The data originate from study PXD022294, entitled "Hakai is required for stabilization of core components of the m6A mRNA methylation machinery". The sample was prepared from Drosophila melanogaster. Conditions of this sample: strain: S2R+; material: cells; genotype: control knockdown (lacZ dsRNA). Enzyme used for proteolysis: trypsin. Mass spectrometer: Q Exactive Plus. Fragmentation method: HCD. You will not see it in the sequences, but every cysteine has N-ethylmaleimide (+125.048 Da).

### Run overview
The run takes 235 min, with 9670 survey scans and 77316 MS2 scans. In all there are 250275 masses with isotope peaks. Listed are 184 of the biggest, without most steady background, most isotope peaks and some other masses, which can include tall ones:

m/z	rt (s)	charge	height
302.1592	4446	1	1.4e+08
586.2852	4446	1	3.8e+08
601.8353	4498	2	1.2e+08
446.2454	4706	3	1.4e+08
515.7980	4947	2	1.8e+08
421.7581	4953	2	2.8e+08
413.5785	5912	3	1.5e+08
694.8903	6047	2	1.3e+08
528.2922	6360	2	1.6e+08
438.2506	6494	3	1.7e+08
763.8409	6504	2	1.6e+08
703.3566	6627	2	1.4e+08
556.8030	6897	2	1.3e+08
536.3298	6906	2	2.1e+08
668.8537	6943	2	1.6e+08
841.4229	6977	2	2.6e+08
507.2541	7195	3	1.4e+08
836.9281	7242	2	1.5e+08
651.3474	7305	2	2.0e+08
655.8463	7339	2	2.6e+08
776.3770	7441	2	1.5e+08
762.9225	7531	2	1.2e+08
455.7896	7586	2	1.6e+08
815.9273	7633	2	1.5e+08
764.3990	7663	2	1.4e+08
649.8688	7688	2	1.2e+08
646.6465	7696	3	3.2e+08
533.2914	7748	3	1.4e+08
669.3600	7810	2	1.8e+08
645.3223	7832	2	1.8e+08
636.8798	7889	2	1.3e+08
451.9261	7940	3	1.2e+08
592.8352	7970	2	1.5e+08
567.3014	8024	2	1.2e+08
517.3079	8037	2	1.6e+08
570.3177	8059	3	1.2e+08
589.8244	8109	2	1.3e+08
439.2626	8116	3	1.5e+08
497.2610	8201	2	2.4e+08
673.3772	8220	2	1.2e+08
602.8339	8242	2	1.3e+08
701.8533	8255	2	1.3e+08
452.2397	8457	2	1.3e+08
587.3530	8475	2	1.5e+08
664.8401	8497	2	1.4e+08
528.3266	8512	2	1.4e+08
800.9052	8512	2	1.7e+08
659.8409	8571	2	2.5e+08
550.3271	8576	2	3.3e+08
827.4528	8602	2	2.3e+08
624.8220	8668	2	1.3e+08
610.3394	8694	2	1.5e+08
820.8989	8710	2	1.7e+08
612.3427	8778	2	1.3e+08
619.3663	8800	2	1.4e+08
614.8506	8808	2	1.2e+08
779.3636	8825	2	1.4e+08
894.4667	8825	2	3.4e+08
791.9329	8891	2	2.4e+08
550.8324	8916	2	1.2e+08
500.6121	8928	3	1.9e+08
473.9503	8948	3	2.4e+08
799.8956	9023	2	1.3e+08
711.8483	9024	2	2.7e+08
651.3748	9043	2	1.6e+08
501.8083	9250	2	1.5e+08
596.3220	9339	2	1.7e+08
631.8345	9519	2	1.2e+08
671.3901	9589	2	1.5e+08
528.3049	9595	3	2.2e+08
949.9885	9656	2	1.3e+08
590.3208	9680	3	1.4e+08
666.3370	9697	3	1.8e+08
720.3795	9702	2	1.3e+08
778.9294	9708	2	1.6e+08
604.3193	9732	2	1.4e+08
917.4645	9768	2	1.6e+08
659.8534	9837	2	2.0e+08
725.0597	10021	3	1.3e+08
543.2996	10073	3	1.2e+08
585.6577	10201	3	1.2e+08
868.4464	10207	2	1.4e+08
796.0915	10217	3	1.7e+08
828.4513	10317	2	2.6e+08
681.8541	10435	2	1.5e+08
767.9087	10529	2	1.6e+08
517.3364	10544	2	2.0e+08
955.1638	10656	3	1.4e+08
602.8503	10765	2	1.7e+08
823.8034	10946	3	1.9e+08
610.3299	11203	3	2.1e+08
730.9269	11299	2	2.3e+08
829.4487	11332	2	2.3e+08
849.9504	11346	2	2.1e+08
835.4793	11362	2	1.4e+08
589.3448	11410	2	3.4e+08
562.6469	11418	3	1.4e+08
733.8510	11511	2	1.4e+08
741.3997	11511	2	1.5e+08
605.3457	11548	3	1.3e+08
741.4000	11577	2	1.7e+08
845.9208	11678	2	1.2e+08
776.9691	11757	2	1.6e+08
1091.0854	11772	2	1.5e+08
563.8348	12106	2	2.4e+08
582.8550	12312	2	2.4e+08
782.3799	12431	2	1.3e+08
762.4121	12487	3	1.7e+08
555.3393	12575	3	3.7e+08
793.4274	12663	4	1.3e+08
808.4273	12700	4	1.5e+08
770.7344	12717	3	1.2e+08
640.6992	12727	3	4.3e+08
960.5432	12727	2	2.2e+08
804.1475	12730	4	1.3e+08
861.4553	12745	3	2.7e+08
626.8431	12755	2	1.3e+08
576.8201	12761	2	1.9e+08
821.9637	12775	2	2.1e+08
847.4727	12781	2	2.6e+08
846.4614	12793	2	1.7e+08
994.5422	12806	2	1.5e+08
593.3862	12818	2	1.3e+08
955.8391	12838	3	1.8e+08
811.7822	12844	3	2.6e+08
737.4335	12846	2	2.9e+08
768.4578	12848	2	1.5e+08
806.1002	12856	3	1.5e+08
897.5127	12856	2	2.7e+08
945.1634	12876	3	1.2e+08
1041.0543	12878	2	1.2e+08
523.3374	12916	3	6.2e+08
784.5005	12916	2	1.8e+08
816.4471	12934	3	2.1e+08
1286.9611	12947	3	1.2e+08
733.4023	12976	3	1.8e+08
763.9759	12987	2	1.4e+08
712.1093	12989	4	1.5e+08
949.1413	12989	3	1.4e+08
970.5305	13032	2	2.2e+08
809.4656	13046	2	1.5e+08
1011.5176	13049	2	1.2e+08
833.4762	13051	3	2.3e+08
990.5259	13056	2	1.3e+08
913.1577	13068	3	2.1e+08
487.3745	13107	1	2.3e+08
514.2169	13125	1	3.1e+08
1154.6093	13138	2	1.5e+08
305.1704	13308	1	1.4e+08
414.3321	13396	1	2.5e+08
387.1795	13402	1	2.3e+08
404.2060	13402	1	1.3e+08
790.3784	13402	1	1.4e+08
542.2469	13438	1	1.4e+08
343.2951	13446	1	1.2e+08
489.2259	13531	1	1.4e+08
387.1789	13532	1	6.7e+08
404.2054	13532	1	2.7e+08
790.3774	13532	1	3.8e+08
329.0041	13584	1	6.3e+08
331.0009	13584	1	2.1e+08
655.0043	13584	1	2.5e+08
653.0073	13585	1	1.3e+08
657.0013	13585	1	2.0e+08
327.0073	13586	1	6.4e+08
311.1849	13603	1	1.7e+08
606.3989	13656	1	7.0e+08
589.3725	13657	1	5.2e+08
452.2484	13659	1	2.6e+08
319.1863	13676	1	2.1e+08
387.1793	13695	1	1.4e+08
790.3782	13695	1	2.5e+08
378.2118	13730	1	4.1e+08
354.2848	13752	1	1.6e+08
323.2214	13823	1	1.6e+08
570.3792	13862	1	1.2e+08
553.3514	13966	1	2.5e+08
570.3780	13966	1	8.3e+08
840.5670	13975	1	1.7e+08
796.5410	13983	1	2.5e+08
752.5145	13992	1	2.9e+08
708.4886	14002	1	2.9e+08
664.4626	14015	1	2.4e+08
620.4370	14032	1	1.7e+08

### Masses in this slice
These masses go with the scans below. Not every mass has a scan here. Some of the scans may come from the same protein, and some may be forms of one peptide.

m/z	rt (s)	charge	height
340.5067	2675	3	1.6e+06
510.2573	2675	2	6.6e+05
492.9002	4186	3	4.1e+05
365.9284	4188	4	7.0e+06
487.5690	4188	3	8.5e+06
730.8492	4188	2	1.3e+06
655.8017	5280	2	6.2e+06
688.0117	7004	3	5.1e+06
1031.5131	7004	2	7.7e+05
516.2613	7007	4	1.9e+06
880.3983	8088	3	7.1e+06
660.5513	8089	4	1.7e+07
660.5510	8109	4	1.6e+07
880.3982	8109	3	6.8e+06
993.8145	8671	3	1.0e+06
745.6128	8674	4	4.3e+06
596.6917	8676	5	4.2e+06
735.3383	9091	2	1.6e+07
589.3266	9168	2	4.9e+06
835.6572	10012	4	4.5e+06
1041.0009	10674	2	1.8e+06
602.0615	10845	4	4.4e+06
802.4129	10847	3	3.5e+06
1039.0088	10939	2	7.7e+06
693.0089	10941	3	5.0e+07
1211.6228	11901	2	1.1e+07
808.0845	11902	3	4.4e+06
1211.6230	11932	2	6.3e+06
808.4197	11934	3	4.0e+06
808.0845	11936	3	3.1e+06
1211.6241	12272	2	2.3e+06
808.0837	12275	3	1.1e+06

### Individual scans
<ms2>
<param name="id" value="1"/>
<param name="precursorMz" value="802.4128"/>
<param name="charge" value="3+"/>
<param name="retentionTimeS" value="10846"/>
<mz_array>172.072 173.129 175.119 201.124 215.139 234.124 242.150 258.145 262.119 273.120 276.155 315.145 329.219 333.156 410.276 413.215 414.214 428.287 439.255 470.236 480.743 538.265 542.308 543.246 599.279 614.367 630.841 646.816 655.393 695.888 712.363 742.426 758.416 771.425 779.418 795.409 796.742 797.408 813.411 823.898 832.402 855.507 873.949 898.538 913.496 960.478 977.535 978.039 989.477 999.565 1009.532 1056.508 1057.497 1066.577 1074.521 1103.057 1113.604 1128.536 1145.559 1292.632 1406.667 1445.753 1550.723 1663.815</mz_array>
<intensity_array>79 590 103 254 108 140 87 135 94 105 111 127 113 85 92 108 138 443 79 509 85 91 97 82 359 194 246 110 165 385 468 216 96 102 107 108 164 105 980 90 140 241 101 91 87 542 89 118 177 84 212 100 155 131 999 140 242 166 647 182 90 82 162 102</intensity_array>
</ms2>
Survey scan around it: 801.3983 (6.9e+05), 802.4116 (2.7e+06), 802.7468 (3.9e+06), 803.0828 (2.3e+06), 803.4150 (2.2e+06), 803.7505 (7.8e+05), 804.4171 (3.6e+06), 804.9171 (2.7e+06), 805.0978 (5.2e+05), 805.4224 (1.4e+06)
Plausible peptides:
1. TVKVWQLGSNFANFTLEGHEK (confidence 99%)
Source protein: Coatomer subunit beta' (beta'COP, O62621)
Assignments:
mz,ion
173.129,a2
201.124,b2
215.139,int(TL)
234.124,int(NF-CO)
242.150,int(QL)
258.145,y2-H2O
262.119,int(NF)
276.155,y2
315.145,int(WQ)
329.219,b3
333.156,int(NFA)
410.276,b4-H2O
413.215,y3
414.214,int(VWQ)
428.287,b4
470.236,y4
480.743,y8++
542.308,int(KVWQ)
599.279,y5
614.367,b5
630.841,b11++
646.816,y11++
712.363,y6
742.426,b6
796.742,precursor-NH3+++
813.411,y7
823.898,y15-NH3++
832.402,y15++
855.507,b7
960.478,y8
989.477,y17++
999.565,b9
1056.508,y9-H2O
1057.497,y9-NH3
1074.521,y9
1103.057,y19++
1113.604,b10
1128.536,y10-NH3
1145.559,y10
1292.632,y11
1406.667,y12
1445.753,b13
1550.723,y14
1663.815,y15

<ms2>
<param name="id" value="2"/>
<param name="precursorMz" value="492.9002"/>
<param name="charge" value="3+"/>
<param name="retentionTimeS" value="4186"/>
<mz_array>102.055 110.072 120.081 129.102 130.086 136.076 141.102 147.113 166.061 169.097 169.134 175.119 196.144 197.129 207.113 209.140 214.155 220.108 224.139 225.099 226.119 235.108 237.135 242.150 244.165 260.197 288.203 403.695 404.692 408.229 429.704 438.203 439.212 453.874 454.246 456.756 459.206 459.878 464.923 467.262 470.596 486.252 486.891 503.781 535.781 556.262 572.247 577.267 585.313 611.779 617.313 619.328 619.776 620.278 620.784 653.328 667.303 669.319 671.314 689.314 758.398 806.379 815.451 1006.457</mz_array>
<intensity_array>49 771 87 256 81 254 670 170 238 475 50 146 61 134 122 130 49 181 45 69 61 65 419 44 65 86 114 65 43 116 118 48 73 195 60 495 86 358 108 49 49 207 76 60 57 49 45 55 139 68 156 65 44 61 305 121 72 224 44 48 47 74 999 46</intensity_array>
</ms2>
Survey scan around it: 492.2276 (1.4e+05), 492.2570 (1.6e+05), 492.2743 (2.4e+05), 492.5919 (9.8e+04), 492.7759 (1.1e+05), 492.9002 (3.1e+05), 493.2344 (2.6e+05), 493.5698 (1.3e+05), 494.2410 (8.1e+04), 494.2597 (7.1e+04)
Plausible peptides: unassigned

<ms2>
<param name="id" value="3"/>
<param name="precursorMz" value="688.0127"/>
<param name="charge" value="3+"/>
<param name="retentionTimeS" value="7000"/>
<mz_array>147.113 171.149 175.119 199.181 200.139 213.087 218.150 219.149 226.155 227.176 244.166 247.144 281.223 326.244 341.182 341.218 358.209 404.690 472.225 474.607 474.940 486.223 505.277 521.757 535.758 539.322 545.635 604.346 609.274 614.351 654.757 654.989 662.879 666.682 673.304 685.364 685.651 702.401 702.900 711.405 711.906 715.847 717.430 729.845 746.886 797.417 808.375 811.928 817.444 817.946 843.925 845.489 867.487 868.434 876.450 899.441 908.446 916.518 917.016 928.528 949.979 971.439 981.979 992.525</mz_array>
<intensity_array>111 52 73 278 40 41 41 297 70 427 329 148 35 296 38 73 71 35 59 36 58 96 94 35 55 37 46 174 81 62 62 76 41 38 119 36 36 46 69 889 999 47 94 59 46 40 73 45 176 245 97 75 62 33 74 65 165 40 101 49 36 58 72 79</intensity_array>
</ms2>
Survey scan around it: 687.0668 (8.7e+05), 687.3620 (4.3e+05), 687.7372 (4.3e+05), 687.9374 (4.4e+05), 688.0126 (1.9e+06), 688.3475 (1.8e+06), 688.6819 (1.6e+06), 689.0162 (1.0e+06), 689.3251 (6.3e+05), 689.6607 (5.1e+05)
Plausible peptides:
1. VFEGHTHYVM[+15.9949]QIVFNPK (confidence 99%)
Source protein: Coatomer subunit beta' (beta'COP, O62621)
Assignments:
mz,ion
147.113,y1
219.149,a2
226.155,y2-H2O
244.166,y2
247.144,b2
341.182,y3-NH3
341.218,int(QIV)
358.209,y3
404.690,b7++
486.223,b8++
505.277,y4
535.758,b9++
604.346,y5
609.274,b10++
654.989,y16+++
666.682,precursor-CH4SO+++
673.304,b11++
717.430,y6
729.845,b12++
746.886,y12++
808.375,b7
811.928,y14-CH4SO++
843.925,y14++
845.489,y7
876.450,y15-CH4SO++
899.441,y15-H2O++
908.446,y15++
928.528,y8-CH4SO
949.979,y16-CH4SO++
971.439,b8
981.979,y16++
992.525,y8

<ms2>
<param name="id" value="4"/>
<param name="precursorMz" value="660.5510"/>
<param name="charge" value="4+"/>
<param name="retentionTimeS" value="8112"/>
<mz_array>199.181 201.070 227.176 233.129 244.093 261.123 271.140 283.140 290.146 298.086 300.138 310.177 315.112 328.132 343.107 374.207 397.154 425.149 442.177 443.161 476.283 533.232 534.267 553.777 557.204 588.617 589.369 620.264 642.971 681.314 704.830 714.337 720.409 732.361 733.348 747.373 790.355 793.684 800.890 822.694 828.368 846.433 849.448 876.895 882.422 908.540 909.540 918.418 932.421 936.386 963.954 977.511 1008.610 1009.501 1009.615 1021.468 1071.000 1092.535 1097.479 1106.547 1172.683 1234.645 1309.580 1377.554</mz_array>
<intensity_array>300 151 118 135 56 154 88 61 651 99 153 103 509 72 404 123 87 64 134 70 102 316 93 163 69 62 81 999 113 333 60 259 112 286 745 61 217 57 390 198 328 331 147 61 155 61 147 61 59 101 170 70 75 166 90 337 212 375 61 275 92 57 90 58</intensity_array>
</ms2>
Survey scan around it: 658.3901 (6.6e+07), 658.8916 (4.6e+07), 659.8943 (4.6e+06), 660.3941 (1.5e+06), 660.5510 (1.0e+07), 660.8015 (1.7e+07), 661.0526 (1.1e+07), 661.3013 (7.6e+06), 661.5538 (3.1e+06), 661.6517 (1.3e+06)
Plausible peptides:
1. GVNCVDYYHGGDKPYLISGADDR (confidence 99%)
Source protein: Coatomer subunit beta' (beta'COP, O62621)
Assignments:
mz,ion
199.181,int(LI-CO)
227.176,int(LI)
233.129,int(PY-CO)
244.093,int(GAD)
261.123,int(PY)
271.140,b3
290.146,y2
300.138,int(CV-CO)
315.112,int(NC-CO)
328.132,int(CV)
343.107,int(NC)
374.207,int(PYL)
442.177,int(VNC)
443.161,int(CVD)
533.232,y5
534.267,y15+++
553.777,y10++
557.204,int(NCVD)
588.617,y16+++
620.264,y6
642.971,y17+++
681.314,y18+++
714.337,y19+++
732.361,y14++
733.348,y7
790.355,y20+++
800.890,y15++
828.368,y21+++
846.433,y8
882.422,y16++
963.954,y17++
1009.501,y9
1021.468,y18++
1071.000,y19++
1106.547,y10
1234.645,y11

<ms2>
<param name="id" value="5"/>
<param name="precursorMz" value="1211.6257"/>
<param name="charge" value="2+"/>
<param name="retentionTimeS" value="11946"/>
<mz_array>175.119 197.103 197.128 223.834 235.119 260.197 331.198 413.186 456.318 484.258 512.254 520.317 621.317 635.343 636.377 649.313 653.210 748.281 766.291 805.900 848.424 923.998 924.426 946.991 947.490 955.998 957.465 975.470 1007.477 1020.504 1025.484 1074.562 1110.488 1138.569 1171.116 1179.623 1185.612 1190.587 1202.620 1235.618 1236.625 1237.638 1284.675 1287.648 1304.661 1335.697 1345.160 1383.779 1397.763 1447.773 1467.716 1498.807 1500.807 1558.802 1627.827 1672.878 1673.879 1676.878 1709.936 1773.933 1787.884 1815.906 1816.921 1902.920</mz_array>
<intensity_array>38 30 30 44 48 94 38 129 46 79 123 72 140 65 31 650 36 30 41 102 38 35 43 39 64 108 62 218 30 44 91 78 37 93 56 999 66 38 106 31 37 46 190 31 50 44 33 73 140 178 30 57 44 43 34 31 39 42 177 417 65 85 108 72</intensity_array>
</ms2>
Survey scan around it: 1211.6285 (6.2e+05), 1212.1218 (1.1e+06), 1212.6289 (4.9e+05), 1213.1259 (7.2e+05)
Plausible peptides:
1. CIAVHPTQPLVLTSSDDM[+15.9949]LIK (confidence 99%)
Source protein: Coatomer subunit beta' (beta'COP, O62621)
Assignments:
mz,ion
235.119,int(HP)
260.197,y2
413.186,b3
456.318,y4-CH4SO
484.258,a4
512.254,b4
520.317,y4
621.317,a5
635.343,y5
649.313,b5
923.998,y17-CH4SO++
924.426,y8
946.991,y17-H2O++
947.490,y17-NH3++
955.998,y17++
957.465,b8-H2O
975.470,b8
1007.477,y9-H2O
1025.484,y9
1074.562,y10-CH4SO
1138.569,y10
1179.623,precursor-CH4SO++
1185.612,b10
1202.620,precursor-H2O++
1237.638,y11
1284.675,b11
1383.779,y13-CH4SO
1397.763,b12
1447.773,y13
1498.807,b13
1558.802,y14-NH3
1672.878,b15
1673.879,b15 isotope
1676.878,y15
1709.936,y16-CH4SO
1773.933,y16
1787.884,b16
1902.920,b17

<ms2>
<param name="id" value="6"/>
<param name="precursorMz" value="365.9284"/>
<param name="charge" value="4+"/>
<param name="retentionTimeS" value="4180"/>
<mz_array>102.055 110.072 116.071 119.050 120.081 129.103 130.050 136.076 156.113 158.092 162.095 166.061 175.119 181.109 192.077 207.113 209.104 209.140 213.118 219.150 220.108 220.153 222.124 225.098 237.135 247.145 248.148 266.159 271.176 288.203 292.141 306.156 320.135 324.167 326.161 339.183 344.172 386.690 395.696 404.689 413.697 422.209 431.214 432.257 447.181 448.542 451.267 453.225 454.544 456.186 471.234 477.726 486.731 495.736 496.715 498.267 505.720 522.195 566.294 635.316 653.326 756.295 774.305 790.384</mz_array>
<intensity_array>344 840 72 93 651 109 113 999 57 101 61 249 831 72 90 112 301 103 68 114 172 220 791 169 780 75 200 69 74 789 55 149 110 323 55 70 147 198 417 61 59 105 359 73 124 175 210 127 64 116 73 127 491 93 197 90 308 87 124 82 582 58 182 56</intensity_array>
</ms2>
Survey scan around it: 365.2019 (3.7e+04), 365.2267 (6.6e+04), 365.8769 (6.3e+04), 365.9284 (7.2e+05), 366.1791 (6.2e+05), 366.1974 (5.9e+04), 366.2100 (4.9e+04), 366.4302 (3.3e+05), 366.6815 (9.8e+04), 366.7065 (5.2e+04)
Plausible peptides:
1. VHSFEAHSDYLR (confidence 99%)
Source protein: Coatomer subunit beta' (beta'COP, O62621)
Assignments:
mz,ion
102.055,imm E
110.072,imm H
120.081,imm F
136.076,imm Y
158.092,y1-NH3
175.119,y1
181.109,int(AH-CO)
209.104,int(AH)
209.140,a2
225.098,int(HS)
237.135,b2
271.176,y2-NH3
288.203,y2
306.156,b3-H2O
324.167,b3
386.690,y6-H2O++
395.696,y6++
404.689,b7++
422.209,y7-H2O++
431.214,y7++
451.267,y3
453.225,b4-H2O
454.544,y11+++
471.234,b4
486.731,y8-H2O++
495.736,y8++
496.715,b9-H2O++
505.720,b9++
566.294,y4
635.316,y5-H2O
653.326,y5
790.384,y6

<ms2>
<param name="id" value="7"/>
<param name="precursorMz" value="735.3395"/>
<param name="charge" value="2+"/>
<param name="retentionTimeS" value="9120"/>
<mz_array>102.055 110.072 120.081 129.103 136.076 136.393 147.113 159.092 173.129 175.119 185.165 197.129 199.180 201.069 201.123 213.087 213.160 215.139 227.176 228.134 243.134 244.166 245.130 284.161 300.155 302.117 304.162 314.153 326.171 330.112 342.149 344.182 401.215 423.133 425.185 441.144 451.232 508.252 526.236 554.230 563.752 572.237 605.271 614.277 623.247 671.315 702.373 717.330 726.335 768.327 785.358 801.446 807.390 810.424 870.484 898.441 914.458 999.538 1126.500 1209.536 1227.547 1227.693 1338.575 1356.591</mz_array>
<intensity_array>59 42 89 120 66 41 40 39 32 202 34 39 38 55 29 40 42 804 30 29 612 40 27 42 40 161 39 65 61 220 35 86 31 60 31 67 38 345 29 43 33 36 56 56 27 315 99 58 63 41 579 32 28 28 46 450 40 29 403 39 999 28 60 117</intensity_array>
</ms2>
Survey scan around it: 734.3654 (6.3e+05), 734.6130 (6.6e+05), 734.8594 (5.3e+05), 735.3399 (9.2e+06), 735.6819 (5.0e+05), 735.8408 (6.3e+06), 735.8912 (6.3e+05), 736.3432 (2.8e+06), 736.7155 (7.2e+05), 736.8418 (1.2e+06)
Plausible peptides:
1. LETCLNYGFER (confidence 99%)
Source protein: Coatomer subunit beta' (beta'COP, O62621)
Assignments:
mz,ion
102.055,imm E
120.081,imm F
136.076,imm Y
175.119,y1
215.139,a2
228.134,int(LN)
243.134,b2
302.117,int(TC-CO)
304.162,y2
314.153,int(CL-CO)
326.171,b3-H2O
330.112,int(TC)
342.149,int(CL)
344.182,b3
451.232,y3
508.252,y4
554.230,b4-H2O
563.752,y8++
572.237,b4
605.271,y9-H2O++
614.277,y9++
671.315,y5
726.335,precursor-H2O++
768.327,y6-NH3
785.358,y6
898.441,y7
1126.500,y8
1209.536,y9-H2O
1227.547,y9
1338.575,y10-H2O
1356.591,y10

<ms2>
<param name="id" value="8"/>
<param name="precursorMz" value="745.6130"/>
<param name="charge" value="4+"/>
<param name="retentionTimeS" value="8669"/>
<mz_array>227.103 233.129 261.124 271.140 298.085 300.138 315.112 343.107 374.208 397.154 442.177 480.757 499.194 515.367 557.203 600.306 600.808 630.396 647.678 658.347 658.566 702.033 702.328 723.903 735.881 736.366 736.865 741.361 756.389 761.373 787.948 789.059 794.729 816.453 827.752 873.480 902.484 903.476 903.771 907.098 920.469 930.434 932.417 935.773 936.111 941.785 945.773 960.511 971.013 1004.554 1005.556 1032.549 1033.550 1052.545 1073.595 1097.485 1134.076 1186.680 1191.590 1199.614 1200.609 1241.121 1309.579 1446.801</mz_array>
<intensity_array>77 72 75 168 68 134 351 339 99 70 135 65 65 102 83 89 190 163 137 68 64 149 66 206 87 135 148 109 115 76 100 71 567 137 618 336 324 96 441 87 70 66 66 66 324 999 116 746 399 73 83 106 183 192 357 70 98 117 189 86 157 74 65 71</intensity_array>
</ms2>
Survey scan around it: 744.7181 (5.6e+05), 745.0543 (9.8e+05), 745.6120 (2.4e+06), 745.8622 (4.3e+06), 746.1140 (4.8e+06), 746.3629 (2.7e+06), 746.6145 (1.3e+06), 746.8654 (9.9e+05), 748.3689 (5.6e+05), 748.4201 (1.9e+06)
Compared with scan 4, this peptide measures about 340.25 Da heavier. Recurring here: that scan's b3. Shifted by that mass: that scan's y2 to 630.396 (y5 here), y5 to 873.480 (y8 here), y6 to 960.511 (y9 here), y7 to 1073.595 (y10 here), y8 to 1186.680 (y11 here).
Plausible peptides:
1. GVNCVDYYHGGDKPYLISGADDRLVK (confidence 99%)
Source protein: Coatomer subunit beta' (beta'COP, O62621)
Assignments:
mz,ion
233.129,int(PY-CO)
261.124,int(PY)
271.140,b3
315.112,int(NC-CO)
343.107,int(NC)
374.208,int(PYL)
442.177,int(VNC)
480.757,y9++
499.194,b4
515.367,y4
557.203,int(NCVD)
630.396,y5
647.678,y18+++
702.033,y19+++
723.903,y13++
741.361,precursor-NH3++++
756.389,y20+++
787.948,y14++
794.729,y21+++
816.453,y7
827.752,y22+++
873.480,y8
902.484,y17++
903.771,y23+++
941.785,y24+++
960.511,y9
971.013,y18++
1052.545,y19++
1073.595,y10
1134.076,y20++
1186.680,y11
1191.590,y21++
1241.121,y22++
1446.801,y13

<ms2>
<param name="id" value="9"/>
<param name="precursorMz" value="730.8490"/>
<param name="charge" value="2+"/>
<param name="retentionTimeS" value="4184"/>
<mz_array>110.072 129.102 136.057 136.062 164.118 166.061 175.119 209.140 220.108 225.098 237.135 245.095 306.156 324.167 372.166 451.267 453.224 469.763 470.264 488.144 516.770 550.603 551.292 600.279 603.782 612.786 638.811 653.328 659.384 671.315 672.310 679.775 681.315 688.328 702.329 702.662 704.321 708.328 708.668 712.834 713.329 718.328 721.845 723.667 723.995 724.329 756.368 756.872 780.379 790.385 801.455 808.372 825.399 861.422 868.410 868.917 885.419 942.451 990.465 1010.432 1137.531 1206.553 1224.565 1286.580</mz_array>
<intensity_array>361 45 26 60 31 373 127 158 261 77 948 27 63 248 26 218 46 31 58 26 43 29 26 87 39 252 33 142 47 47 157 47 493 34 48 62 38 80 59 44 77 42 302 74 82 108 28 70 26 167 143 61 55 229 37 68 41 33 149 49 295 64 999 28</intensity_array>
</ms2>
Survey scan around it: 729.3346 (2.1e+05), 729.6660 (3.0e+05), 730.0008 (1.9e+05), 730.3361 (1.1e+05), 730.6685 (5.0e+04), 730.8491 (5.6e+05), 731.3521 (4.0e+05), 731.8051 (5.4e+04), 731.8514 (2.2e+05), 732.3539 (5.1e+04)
The same neutral mass as scan 6, at another charge and at about the same time. Shared peaks include scan 6's b2, b3, y1, y3, y5 and y6.
Plausible peptides:
1. VHSFEAHSDYLR (confidence 99%)
Source protein: Coatomer subunit beta' (beta'COP, O62621)
Assignments:
mz,ion
110.072,imm H
175.119,y1
209.140,a2
225.098,int(HS)
237.135,b2
306.156,b3-H2O
324.167,b3
372.166,int(HSF)
451.267,y3
453.224,b4-H2O
600.279,b5
603.782,y10-H2O++
612.786,y10++
653.328,y5
671.315,b6
672.310,y11-H2O++
681.315,y11++
721.845,precursor-H2O++
780.379,a7
790.385,y6
808.372,b7
861.422,y7
990.465,y8
1010.432,b9
1137.531,y9
1206.553,y10-H2O
1224.565,y10
1286.580,b11

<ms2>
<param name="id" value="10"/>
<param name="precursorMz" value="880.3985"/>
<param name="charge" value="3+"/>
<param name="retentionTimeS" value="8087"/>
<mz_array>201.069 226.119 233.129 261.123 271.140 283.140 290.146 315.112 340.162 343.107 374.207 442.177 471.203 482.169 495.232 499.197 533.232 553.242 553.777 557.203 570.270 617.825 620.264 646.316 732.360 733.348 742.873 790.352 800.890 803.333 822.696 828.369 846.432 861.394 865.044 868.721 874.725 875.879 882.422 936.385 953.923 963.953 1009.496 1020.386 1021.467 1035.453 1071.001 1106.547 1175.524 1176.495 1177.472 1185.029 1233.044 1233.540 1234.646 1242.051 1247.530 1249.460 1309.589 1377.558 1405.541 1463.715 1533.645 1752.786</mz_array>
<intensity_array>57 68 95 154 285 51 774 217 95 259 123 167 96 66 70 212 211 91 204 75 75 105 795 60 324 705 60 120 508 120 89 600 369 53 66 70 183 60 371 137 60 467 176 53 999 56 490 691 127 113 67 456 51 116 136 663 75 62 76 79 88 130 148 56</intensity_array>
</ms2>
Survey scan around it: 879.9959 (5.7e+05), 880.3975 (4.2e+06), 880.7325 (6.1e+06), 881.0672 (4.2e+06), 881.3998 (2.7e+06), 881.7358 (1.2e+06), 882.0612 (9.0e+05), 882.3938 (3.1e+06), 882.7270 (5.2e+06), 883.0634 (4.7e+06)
The same neutral mass as scan 4, at another charge and at about the same time. Shared peaks include scan 4's y14++, y15++, y16++, y17++, y18++, y19++, y20+++ and y21+++.
Plausible peptides:
1. GVNCVDYYHGGDKPYLISGADDR (confidence 99%)
Source protein: Coatomer subunit beta' (beta'COP, O62621)
Assignments:
mz,ion
233.129,int(PY-CO)
261.123,int(PY)
271.140,b3
290.146,y2
315.112,int(NC-CO)
343.107,int(NC)
374.207,int(PYL)
442.177,int(VNC)
471.203,a4
482.169,b4-NH3
499.197,b4
533.232,y5
553.777,y10++
557.203,int(NCVD)
617.825,y11++
620.264,y6
732.360,y14++
733.348,y7
790.352,y20+++
800.890,y15++
828.369,y21+++
846.432,y8
861.394,y22+++
874.725,precursor-NH3+++
882.422,y16++
953.923,b16++
963.953,y17++
1009.496,y9
1021.467,y18++
1071.001,y19++
1106.547,y10
1175.524,b21++
1185.029,y20++
1233.044,b22++
1233.540,y21-NH3++
1234.646,y11
1242.051,y21++
1377.558,a12
1405.541,b12
1463.715,y14
1533.645,b13

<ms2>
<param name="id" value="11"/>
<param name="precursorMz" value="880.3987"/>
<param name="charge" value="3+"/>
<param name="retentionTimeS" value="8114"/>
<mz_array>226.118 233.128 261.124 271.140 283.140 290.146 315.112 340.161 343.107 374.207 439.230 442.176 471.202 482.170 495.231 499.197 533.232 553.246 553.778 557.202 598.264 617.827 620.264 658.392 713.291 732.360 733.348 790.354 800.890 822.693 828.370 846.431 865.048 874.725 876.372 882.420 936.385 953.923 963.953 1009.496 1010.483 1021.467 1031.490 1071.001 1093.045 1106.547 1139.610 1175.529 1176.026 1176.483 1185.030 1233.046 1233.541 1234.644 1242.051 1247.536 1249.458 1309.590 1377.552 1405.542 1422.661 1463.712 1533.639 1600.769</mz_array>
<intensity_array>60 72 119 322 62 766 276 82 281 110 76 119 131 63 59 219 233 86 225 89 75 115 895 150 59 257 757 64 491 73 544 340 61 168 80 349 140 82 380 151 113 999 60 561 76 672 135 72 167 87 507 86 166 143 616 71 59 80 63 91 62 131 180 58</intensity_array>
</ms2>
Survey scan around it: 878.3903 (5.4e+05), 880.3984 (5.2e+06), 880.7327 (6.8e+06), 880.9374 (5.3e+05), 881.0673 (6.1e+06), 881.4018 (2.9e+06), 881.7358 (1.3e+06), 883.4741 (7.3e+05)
Same precursor as scan 10 and at about the same time. The peaks in common include that scan's y16++, y17++, y18++, y19++, y20++, y20+++, y21++ and y21+++.
Plausible peptides:
1. GVNCVDYYHGGDKPYLISGADDR (confidence 99%)
Source protein: Coatomer subunit beta' (beta'COP, O62621)
Assignments:
mz,ion
233.128,int(PY-CO)
261.124,int(PY)
271.140,b3
290.146,y2
315.112,int(NC-CO)
343.107,int(NC)
374.207,int(PYL)
442.176,int(VNC)
471.202,a4
482.170,b4-NH3
499.197,b4
533.232,y5
553.778,y10++
557.202,int(NCVD)
598.264,b5
617.827,y11++
620.264,y6
713.291,b6
732.360,y14++
733.348,y7
790.354,y20+++
800.890,y15++
828.370,y21+++
846.431,y8
874.725,precursor-NH3+++
882.420,y16++
953.923,b16++
963.953,y17++
1009.496,y9
1021.467,y18++
1071.001,y19++
1106.547,y10
1175.529,b21++
1176.026,y20-H2O++
1176.483,b9
1185.030,y20++
1233.046,b22++
1233.541,y21-NH3++
1234.644,y11
1242.051,y21++
1377.552,a12
1405.542,b12
1463.712,y14
1533.639,b13
1600.769,y15

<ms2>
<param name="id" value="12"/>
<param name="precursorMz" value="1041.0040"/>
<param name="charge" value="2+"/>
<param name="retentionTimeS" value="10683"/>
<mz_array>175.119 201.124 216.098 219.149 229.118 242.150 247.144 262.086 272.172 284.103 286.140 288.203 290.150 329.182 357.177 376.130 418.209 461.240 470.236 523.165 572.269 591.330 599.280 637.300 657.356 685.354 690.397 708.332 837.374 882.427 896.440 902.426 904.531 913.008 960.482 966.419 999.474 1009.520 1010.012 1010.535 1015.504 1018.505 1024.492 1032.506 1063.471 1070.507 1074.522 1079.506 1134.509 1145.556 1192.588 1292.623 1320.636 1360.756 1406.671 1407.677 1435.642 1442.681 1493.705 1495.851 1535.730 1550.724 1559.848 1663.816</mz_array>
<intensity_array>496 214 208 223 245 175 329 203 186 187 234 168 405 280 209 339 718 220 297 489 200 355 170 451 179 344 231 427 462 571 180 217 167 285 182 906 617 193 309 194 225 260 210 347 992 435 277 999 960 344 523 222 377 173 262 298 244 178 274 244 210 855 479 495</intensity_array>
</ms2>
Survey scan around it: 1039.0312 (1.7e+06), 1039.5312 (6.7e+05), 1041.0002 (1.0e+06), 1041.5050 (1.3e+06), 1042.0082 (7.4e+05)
Compared with scan 1, this peptide measures about 324.22 Da lighter. Shared peaks include that scan's y5, y8, y9, y10, y11, y12, y14 and y15. Shifted by that mass: that scan's b5 to 290.150 (b2 here), b6 to 418.209 (b3 here).
Plausible peptides:
1. VW[+3.9949]QLGSNFANFTLEGHEK (confidence 90%)
Source protein: Coatomer subunit beta' (beta'COP, O62621)
Assignments:
mz,ion
290.150,b2
418.209,b3
470.236,y4
599.280,y5
896.440,y16++
960.482,y8
1074.522,y9
1145.556,y10
1292.623,y11
1406.671,y12
1407.677,y12 isotope
1493.705,y13
1550.724,y14
1663.816,y15

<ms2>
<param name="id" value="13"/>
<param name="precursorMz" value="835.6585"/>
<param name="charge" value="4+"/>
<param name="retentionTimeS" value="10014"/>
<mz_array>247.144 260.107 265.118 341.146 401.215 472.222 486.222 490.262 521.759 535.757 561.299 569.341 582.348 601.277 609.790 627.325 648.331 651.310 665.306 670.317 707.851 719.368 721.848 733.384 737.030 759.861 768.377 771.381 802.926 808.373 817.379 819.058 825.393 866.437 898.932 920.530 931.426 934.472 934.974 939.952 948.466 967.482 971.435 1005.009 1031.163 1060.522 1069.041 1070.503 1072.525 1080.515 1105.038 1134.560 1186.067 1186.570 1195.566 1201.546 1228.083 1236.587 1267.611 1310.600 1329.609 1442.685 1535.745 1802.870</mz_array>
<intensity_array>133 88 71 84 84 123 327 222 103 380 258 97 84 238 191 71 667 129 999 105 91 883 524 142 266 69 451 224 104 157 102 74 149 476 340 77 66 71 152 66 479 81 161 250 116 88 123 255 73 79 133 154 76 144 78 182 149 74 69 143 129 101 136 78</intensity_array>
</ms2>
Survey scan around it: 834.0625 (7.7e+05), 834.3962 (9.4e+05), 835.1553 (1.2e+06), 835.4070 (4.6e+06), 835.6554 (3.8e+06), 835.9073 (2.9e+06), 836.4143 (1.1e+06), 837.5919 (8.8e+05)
Plausible peptides:
1. VFEGHTHYVMQIVFNPKDNNTFASASLDR as its M+2 isotope (confidence 99%)
Source protein: Coatomer subunit beta' (beta'COP, O62621)
Assignments:
mz,ion
247.144,b2
260.107,int(MQ)
486.222,b8++
490.262,y4
535.757,b9++
561.299,y5
601.277,b10++
648.331,y6
665.306,b11++
670.317,int(PKDNNT)
719.368,y7
721.848,b12++
759.861,y14-NH3++
768.377,y14++
771.381,b13++
808.373,b7
825.393,y15++
866.437,y8
898.932,y16++
939.952,y17-NH3++
948.466,y17++
967.482,y9
971.435,b8
1005.009,y18++
1031.163,y27+++
1060.522,y19-NH3++
1069.041,y19++
1070.503,b9
1134.560,y20++
1186.067,b20++
1186.570,b20++ isotope
1195.566,y11
1201.546,b10
1228.083,b21-NH3++
1236.587,b21++
1310.600,y12
1329.609,b11
1442.685,b12
1535.745,y14
1802.870,b15

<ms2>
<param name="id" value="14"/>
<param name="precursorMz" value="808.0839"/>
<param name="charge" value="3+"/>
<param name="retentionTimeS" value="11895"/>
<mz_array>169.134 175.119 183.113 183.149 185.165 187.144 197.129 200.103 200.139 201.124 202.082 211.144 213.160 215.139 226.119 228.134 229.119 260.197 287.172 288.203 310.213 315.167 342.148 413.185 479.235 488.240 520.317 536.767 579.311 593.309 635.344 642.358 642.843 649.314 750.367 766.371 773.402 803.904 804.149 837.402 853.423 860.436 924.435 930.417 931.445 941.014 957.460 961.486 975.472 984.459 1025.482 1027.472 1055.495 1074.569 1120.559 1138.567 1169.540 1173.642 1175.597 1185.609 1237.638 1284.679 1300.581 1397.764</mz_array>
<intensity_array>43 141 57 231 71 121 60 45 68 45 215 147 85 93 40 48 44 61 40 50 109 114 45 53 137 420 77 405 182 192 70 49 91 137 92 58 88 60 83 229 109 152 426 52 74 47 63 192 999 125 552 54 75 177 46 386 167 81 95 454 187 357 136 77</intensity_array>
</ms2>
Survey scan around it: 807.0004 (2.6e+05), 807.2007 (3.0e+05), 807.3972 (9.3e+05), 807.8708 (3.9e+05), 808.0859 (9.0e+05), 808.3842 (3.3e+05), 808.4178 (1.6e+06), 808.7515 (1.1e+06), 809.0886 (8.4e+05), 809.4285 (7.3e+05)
The same neutral mass as scan 5, in a different charge state. The peaks in common include scan 5's b12, y2, y4, y5, y8, y9, y10 and y11.
Plausible peptides:
1. CIAVHPTQPLVLTSSDDM[+15.9949]LIK (confidence 99%)
Source protein: Coatomer subunit beta' (beta'COP, O62621)
Assignments:
mz,ion
183.149,int(PL-CO)
185.165,int(LV-CO)
187.144,y3++
197.129,int(LT-H2O)
211.144,int(PL)
213.160,int(LV)
215.139,int(LT)
226.119,int(QP)
260.197,y2
310.213,int(PLV)
342.148,b2
413.185,b3
479.235,b8-H2O++
488.240,b8++
520.317,y4
536.767,b9++
593.309,b10++
635.344,y5
642.843,b11++
649.314,b5
750.367,y6
773.402,y7-CH4SO
837.402,y7
860.436,y8-CH4SO
924.435,y8
957.460,b8-H2O
961.486,y9-CH4SO
975.472,b8
1025.482,y9
1055.495,b9-NH3
1074.569,y10-CH4SO
1120.559,y10-H2O
1138.567,y10
1173.642,y11-CH4SO
1185.609,b10
1237.638,y11
1284.679,b11
1397.764,b12

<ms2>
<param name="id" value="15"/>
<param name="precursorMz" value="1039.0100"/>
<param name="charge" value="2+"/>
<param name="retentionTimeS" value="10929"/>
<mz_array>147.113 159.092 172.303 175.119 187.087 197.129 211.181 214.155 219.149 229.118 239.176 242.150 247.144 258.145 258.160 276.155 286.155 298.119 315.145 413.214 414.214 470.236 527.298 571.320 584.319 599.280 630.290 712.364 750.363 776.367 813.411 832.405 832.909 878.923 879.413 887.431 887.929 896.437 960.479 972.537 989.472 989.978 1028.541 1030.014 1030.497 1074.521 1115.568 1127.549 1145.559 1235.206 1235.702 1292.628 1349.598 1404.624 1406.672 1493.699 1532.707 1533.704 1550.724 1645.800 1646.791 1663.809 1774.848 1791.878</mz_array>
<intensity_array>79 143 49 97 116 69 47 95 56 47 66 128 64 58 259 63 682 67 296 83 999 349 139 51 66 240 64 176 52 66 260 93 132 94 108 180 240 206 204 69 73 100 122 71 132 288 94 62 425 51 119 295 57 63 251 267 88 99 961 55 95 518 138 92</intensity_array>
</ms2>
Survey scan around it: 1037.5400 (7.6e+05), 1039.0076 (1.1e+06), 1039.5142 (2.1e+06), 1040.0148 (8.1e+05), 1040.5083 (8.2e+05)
Compared with scan 12, this peptide measures about 3.99 Da lighter. Shared peaks include that scan's y9, y10, y11, y12, y13, y14, y15 and y16++. Shifted by that mass: that scan's b2 to 286.155, b3 to 414.214.
Plausible peptides:
1. VWQLGSNFANFTLEGHEK (confidence 99%)
Source protein: Coatomer subunit beta' (beta'COP, O62621)
Assignments:
mz,ion
147.113,y1
159.092,imm W
214.155,int(QL-CO)
242.150,int(QL)
258.145,y2-H2O
258.160,a2
276.155,y2
286.155,b2
315.145,int(WQ)
413.214,y3
414.214,b3
470.236,y4
527.298,b4
584.319,b5
599.280,y5
712.364,y6
813.411,y7
832.405,y15++
832.909,y15++ isotope
887.431,y16-H2O++
887.929,y16-NH3++
896.437,y16++
960.479,y8
989.472,y17++
989.978,y17++ isotope
1030.014,precursor-H2O++
1030.497,precursor-NH3++
1074.521,y9
1127.549,y10-H2O
1145.559,y10
1292.628,y11
1406.672,y12
1493.699,y13
1532.707,y14-H2O
1533.704,y14-NH3
1550.724,y14
1645.800,y15-H2O
1646.791,b15-H2O
1663.809,y15
1774.848,y16-NH3
1791.878,y16

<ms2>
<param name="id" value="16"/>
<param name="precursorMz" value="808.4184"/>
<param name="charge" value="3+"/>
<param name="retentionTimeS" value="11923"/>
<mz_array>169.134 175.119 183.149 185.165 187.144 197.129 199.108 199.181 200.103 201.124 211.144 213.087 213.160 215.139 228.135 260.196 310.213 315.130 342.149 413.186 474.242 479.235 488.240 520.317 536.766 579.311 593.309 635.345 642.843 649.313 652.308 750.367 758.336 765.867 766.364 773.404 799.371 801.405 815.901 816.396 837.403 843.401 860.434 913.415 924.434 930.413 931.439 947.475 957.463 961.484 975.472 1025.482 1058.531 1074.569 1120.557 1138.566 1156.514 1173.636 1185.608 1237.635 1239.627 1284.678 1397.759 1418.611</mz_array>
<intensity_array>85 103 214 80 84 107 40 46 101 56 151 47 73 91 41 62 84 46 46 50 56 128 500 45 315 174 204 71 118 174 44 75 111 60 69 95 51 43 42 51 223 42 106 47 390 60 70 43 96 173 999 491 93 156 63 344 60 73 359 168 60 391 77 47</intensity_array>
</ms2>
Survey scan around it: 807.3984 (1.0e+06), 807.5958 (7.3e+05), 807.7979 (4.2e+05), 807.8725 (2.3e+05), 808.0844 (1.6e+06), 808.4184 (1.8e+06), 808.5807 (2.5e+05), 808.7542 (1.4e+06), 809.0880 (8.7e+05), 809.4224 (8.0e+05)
Plausible peptides:
1. CIAVHPTQPLVLTSSDDM[+15.9949]LIK as its M+1 isotope (confidence 99%)
Source protein: Coatomer subunit beta' (beta'COP, O62621)
Assignments:
mz,ion
183.149,int(PL-CO)
185.165,int(LV-CO)
187.144,y3++
197.129,int(LT-H2O)
199.108,int(PT)
211.144,int(PL)
213.160,int(LV)
215.139,int(LT)
260.196,y2
310.213,int(PLV)
342.149,b2
413.186,b3
479.235,b8-H2O++
488.240,b8++
520.317,y4
536.766,b9++
593.309,b10++
635.345,y5
642.843,b11++
649.313,b5
750.367,y6
773.404,y7-CH4SO
837.403,y7
860.434,y8-CH4SO
924.434,y8
947.475,a8
957.463,b8-H2O
961.484,y9-CH4SO
975.472,b8
1025.482,y9
1074.569,y10-CH4SO
1120.557,y10-H2O
1138.566,y10
1173.636,y11-CH4SO
1185.608,b10
1237.635,y11
1284.678,b11
1397.759,b12

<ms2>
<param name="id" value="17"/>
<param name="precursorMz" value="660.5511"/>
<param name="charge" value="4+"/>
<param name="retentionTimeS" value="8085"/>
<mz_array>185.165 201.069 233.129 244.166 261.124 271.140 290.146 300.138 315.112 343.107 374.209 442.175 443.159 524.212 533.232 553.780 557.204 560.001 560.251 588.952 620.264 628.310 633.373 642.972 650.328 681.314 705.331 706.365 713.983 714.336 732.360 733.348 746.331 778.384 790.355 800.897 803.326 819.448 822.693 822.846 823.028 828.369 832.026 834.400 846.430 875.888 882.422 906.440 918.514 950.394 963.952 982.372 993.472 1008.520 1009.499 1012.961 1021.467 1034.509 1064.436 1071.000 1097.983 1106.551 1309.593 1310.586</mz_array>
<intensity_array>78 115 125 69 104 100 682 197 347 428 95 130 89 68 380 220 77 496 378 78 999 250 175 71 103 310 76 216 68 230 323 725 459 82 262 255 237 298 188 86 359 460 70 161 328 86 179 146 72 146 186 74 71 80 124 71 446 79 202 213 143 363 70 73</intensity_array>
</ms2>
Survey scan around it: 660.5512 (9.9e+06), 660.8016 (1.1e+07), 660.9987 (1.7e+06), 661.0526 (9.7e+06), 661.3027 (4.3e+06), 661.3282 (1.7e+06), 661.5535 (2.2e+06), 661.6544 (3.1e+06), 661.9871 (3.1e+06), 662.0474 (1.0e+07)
Same precursor as scan 4 and at about the same time. Recurring here: scan 4's y17++, y17+++, y18++, y18+++, y19++, y19+++, y20+++ and y21+++.
Plausible peptides:
1. GVNCVDYYHGGDKPYLISGADDR (confidence 99%)
Source protein: Coatomer subunit beta' (beta'COP, O62621)
Assignments:
mz,ion
233.129,int(PY-CO)
261.124,int(PY)
271.140,b3
290.146,y2
315.112,int(NC-CO)
343.107,int(NC)
374.209,int(PYL)
442.175,int(VNC)
443.159,int(CVD)
533.232,y5
553.780,y10++
557.204,int(NCVD)
620.264,y6
642.972,y17+++
681.314,y18+++
714.336,y19+++
732.360,y14++
733.348,y7
790.355,y20+++
800.897,y15++
828.369,y21+++
846.430,y8
882.422,y16++
963.952,y17++
1009.499,y9
1012.961,y18-NH3++
1021.467,y18++
1071.000,y19++
1106.551,y10
Probably mixed in: VQAHAGAALVNFSEDCPK, charge 3, m/z 661.32; its peaks: y2 244.166, b8 706.365, y6 803.326, b9 819.448, b10 918.514, y7 950.394, y8 1064.436

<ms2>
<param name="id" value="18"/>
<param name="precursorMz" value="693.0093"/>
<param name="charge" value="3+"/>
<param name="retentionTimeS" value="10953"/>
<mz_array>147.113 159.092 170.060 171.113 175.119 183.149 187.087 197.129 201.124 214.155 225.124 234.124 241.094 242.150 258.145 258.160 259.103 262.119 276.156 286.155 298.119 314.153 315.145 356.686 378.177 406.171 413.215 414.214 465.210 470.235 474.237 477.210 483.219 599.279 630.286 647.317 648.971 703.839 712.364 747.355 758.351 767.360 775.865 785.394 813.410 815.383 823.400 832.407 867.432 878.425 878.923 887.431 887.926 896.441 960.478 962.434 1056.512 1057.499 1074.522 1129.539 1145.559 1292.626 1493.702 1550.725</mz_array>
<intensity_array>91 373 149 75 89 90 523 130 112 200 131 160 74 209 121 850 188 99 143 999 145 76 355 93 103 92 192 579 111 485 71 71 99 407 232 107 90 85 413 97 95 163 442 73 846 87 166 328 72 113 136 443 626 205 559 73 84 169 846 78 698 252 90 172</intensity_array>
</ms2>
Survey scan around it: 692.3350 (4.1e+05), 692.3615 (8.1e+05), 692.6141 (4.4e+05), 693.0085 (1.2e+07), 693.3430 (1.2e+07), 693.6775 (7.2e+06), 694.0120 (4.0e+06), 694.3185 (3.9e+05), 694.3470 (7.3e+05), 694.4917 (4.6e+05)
Same neutral mass as scan 15, in a different charge state and at about the same time. Shared peaks include that scan's y8, y9, y10, y11, y13, y14, y15++ and y16++.
Plausible peptides:
1. VWQLGSNFANFTLEGHEK (confidence 99%)
Source protein: Coatomer subunit beta' (beta'COP, O62621)
Assignments:
mz,ion
147.113,y1
159.092,imm W
171.113,int(LG)
214.155,int(QL-CO)
234.124,int(NF-CO)
241.094,int(GSN-H2O)
242.150,int(QL)
258.145,y2-H2O
258.160,a2
259.103,int(GSN)
262.119,int(NF)
276.156,y2
286.155,b2
315.145,int(WQ)
356.686,y6++
406.171,int(GSNF)
413.215,y3
414.214,b3
470.235,y4
599.279,y5
703.839,y12++
712.364,y6
747.355,y13++
767.360,y14-NH3++
775.865,y14++
785.394,b7
813.410,y7
823.400,y15-H2O++
832.407,y15++
887.431,y16-H2O++
887.926,y16-NH3++
896.441,y16++
960.478,y8
1056.512,y9-H2O
1057.499,y9-NH3
1074.522,y9
1145.559,y10
1292.626,y11
1493.702,y13
1550.725,y14

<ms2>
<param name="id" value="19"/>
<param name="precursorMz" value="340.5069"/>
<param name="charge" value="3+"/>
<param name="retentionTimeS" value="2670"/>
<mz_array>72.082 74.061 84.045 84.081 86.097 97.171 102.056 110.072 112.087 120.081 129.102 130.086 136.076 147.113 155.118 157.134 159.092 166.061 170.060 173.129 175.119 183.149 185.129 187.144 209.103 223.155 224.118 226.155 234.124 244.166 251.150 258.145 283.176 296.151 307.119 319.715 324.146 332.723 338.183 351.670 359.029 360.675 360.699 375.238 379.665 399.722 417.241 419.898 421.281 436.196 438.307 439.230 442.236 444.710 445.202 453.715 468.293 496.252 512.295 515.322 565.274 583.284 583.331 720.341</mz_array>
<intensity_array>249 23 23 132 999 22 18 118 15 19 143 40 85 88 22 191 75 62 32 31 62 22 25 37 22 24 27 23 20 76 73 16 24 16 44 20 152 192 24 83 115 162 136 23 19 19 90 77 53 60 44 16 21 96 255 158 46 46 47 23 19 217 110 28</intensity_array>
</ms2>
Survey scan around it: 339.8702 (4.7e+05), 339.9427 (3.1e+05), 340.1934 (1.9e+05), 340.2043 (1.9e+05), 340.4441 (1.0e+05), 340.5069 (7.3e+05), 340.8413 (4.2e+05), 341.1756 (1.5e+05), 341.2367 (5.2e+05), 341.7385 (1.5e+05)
Plausible peptides:
1. IWHSGTYR (confidence 99%)
Source protein: Coatomer subunit beta' (beta'COP, O62621)
Assignments:
mz,ion
74.061,imm T
86.097,imm L/I
110.072,imm H
112.087,imm R-NH3
136.076,imm Y
159.092,imm W
175.119,y1
296.151,int(WH-CO)
324.146,int(WH)
338.183,y2
351.670,y6-H2O++
360.675,y6++
439.230,y3
444.710,y7-H2O++
445.202,y7-NH3++
453.715,y7++
496.252,y4
565.274,y5-H2O
583.284,y5
720.341,y6

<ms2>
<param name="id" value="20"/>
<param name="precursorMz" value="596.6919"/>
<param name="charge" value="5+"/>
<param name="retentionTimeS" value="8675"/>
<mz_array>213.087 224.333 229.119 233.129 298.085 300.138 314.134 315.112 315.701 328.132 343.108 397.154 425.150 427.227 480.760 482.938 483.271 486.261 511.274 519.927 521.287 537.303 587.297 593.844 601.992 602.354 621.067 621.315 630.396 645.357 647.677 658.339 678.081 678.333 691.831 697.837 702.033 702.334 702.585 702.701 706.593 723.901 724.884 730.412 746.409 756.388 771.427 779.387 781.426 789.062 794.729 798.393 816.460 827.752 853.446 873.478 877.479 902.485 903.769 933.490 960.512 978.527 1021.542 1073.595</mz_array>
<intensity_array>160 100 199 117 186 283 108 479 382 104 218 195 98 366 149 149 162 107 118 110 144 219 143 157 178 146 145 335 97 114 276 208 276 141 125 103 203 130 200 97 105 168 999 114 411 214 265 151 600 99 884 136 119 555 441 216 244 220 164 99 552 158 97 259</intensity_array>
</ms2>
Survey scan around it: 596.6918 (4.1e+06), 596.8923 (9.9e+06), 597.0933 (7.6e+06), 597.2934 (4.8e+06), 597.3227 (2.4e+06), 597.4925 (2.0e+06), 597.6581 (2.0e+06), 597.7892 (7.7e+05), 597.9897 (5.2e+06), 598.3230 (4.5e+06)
Same neutral mass as scan 8, at another charge and at about the same time. The peaks in common include scan 8's y13++, y17++, y18+++, y19+++, y20+++, y21+++, y22+++ and y23+++.
Plausible peptides:
1. GVNCVDYYHGGDKPYLISGADDRLVK (confidence 99%)
Source protein: Coatomer subunit beta' (beta'COP, O62621)
Assignments:
mz,ion
315.701,y5++
480.760,y9++
482.938,y13+++
483.271,y13+++ isotope
537.303,y10++
593.844,y11++
601.992,y17+++
630.396,y5
647.677,y18+++
702.033,y19+++
723.901,y13++
756.388,y20+++
794.729,y21+++
816.460,y7
827.752,y22+++
873.478,y8
902.485,y17++
903.769,y23+++
960.512,y9
1073.595,y10

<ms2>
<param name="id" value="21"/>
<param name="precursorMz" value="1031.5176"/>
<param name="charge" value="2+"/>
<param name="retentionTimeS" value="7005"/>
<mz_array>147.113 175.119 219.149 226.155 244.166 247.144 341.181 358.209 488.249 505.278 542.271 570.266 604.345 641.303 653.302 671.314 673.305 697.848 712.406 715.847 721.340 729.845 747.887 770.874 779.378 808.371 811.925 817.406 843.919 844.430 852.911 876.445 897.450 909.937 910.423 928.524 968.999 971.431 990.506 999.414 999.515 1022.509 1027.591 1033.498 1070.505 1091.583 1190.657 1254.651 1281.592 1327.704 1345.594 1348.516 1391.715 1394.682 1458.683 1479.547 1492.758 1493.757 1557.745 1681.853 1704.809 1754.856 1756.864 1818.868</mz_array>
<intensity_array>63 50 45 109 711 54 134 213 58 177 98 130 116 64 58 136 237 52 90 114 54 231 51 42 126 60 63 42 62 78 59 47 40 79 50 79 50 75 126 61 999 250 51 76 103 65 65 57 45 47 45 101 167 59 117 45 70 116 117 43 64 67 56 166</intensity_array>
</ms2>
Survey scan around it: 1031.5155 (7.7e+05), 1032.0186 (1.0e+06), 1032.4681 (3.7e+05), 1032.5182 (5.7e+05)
The same neutral mass as scan 3, at another charge and at about the same time. Recurring here: that scan's b11++, b12++, y1, y2, y3, y4, y5 and y14++.
Plausible peptides:
1. VFEGHTHYVM[+15.9949]QIVFNPK (confidence 99%)
Source protein: Coatomer subunit beta' (beta'COP, O62621)
Assignments:
mz,ion
147.113,y1
219.149,a2
226.155,y2-H2O
244.166,y2
247.144,b2
341.181,y3-NH3
358.209,y3
488.249,y4-NH3
505.278,y4
542.271,a5
570.266,b5
604.345,y5
653.302,b6-H2O
671.314,b6
673.305,b11++
721.340,b12-NH3++
729.845,b12++
770.874,b13-NH3++
779.378,b13++
808.371,b7
811.925,y14-CH4SO++
843.919,y14++
852.911,b14++
909.937,b15++
928.524,y8-CH4SO
971.431,b8
999.515,precursor-CH4SO++
1022.509,precursor-H2O++
1027.591,y9-CH4SO
1070.505,b9
1091.583,y9
1190.657,y10-CH4SO
1254.651,y10
1281.592,b11-CH4SO
1345.594,b11
1391.715,y11
1394.682,b12-CH4SO
1458.683,b12
1492.758,y12
1493.757,b13-CH4SO
1557.745,b13
1704.809,b14
1754.856,b15-CH4SO
1818.868,b15

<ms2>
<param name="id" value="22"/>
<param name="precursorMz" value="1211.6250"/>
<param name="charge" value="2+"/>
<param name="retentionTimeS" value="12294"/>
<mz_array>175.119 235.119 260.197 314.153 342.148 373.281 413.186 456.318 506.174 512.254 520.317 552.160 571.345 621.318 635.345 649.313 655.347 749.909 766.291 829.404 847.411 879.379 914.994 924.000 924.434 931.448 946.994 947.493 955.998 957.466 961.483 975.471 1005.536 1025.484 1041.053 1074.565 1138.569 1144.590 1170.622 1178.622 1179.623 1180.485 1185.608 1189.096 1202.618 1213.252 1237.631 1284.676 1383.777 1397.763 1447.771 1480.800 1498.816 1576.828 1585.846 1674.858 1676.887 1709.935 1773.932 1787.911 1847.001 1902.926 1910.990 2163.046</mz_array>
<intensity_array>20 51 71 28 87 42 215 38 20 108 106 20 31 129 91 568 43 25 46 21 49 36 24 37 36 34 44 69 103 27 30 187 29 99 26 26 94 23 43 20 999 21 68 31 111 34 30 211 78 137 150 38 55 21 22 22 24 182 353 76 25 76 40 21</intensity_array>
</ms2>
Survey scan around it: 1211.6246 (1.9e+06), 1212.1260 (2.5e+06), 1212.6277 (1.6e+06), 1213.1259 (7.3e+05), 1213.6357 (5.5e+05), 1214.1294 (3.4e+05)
The same precursor as scan 5, but 6 min later. The peaks in common include scan 5's y8, y9, y10, y11, y13, y15, y16 and y17++.
Plausible peptides:
1. CIAVHPTQPLVLTSSDDM[+15.9949]LIK (confidence 99%)
Source protein: Coatomer subunit beta' (beta'COP, O62621)
Assignments:
mz,ion
235.119,int(HP)
260.197,y2
314.153,a2
342.148,b2
373.281,y3
413.186,b3
456.318,y4-CH4SO
512.254,b4
520.317,y4
571.345,y5-CH4SO
621.318,a5
635.345,y5
649.313,b5
749.909,b13++
829.404,b7-H2O
847.411,b7
924.000,y17-CH4SO++
924.434,y8
946.994,y17-H2O++
947.493,y17-NH3++
955.998,y17++
957.466,b8-H2O
961.483,y9-CH4SO
975.471,b8
1005.536,y18++
1025.484,y9
1041.053,y19++
1074.565,y10-CH4SO
1138.569,y10
1179.623,precursor-CH4SO++
1185.608,b10
1202.618,precursor-H2O++
1237.631,y11
1284.676,b11
1383.777,y13-CH4SO
1397.763,b12
1447.771,y13
1480.800,b13-H2O
1498.816,b13
1585.846,b14
1676.887,y15
1709.935,y16-CH4SO
1773.932,y16
1787.911,b16
1847.001,y17-CH4SO
1902.926,b17
1910.990,y17
2163.046,b19

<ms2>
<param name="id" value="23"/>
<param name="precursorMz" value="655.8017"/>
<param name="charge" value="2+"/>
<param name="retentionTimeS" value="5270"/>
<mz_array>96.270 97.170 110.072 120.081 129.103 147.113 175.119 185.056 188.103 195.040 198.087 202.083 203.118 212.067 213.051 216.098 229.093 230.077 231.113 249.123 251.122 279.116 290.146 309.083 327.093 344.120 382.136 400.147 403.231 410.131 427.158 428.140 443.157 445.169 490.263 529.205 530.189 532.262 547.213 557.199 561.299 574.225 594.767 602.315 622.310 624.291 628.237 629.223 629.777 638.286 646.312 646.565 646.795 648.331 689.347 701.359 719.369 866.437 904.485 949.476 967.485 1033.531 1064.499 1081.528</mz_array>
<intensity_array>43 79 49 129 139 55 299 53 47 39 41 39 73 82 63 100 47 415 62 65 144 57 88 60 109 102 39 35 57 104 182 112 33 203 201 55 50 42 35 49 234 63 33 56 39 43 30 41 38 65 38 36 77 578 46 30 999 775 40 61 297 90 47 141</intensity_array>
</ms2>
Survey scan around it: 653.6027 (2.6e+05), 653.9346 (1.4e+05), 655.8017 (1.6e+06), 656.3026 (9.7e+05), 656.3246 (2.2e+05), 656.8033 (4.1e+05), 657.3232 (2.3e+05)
Plausible peptides:
1. DNNTFASASLDR (confidence 99%)
Source protein: Coatomer subunit beta' (beta'COP, O62621)
Assignments:
mz,ion
120.081,imm F
175.119,y1
188.103,int(NT-CO)
198.087,int(NT-H2O)
202.083,a2
212.067,b2-H2O
213.051,b2-NH3
216.098,int(NT)
229.093,int(NN)
230.077,b2
231.113,int(TF-H2O)
249.123,int(TF)
290.146,y2
327.093,b3-NH3
344.120,b3
403.231,y3
427.158,b4-H2O
428.140,b4-NH3
445.169,b4
490.263,y4
532.262,y10-H2O++
561.299,y5
574.225,b5-H2O
646.795,precursor-H2O++
648.331,y6
701.359,y7-H2O
719.369,y7
866.437,y8
949.476,y9-H2O
967.485,y9
1064.499,y10-NH3
1081.528,y10

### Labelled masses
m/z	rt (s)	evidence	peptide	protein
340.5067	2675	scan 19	IWHSGTYR	beta'COP
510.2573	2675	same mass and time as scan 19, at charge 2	IWHSGTYR	beta'COP
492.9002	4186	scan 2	no label	-
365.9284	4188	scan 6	VHSFEAHSDYLR	beta'COP
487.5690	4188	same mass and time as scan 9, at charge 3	VHSFEAHSDYLR	beta'COP
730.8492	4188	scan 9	VHSFEAHSDYLR	beta'COP
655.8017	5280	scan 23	DNNTFASASLDR	beta'COP
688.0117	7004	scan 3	VFEGHTHYVM[+15.9949]QIVFNPK	beta'COP
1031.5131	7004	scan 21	VFEGHTHYVM[+15.9949]QIVFNPK	beta'COP
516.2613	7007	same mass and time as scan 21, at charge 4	VFEGHTHYVM[+15.9949]QIVFNPK	beta'COP
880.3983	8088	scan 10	GVNCVDYYHGGDKPYLISGADDR	beta'COP
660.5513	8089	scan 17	GVNCVDYYHGGDKPYLISGADDR	beta'COP
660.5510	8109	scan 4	GVNCVDYYHGGDKPYLISGADDR	beta'COP
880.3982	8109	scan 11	GVNCVDYYHGGDKPYLISGADDR	beta'COP
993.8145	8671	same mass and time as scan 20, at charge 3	GVNCVDYYHGGDKPYLISGADDRLVK	beta'COP
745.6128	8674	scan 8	GVNCVDYYHGGDKPYLISGADDRLVK	beta'COP
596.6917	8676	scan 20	GVNCVDYYHGGDKPYLISGADDRLVK	beta'COP
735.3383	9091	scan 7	LETCLNYGFER	beta'COP
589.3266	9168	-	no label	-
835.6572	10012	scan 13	VFEGHTHYVMQIVFNPKDNNTFASASLDR as its M+2 isotope	beta'COP
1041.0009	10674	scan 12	VW[+3.9949]QLGSNFANFTLEGHEK	beta'COP
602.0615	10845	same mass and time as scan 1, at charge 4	TVKVWQLGSNFANFTLEGHEK	beta'COP
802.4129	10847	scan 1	TVKVWQLGSNFANFTLEGHEK	beta'COP
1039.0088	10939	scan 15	VWQLGSNFANFTLEGHEK	beta'COP
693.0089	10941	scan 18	VWQLGSNFANFTLEGHEK	beta'COP
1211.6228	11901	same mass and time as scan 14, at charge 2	CIAVHPTQPLVLTSSDDM[+15.9949]LIK	beta'COP
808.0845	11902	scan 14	CIAVHPTQPLVLTSSDDM[+15.9949]LIK	beta'COP
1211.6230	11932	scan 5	CIAVHPTQPLVLTSSDDM[+15.9949]LIK	beta'COP
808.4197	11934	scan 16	CIAVHPTQPLVLTSSDDM[+15.9949]LIK as its M+1 isotope	beta'COP
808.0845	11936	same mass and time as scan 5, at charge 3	CIAVHPTQPLVLTSSDDM[+15.9949]LIK	beta'COP
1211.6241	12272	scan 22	CIAVHPTQPLVLTSSDDM[+15.9949]LIK	beta'COP
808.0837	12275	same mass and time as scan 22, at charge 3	CIAVHPTQPLVLTSSDDM[+15.9949]LIK	beta'COP

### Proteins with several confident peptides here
- Scans 1, 3, 4, 5, 6, 7, 8, 9, 10, 11, 12, 13, 14, 15, 16, 17, 18, 19, 20, 21, 22 and 23: 11 peptides of Coatomer subunit beta' (beta'COP, O62621). These scans cover residues 92-124, 137-212 and 255-273 of its 914 residues.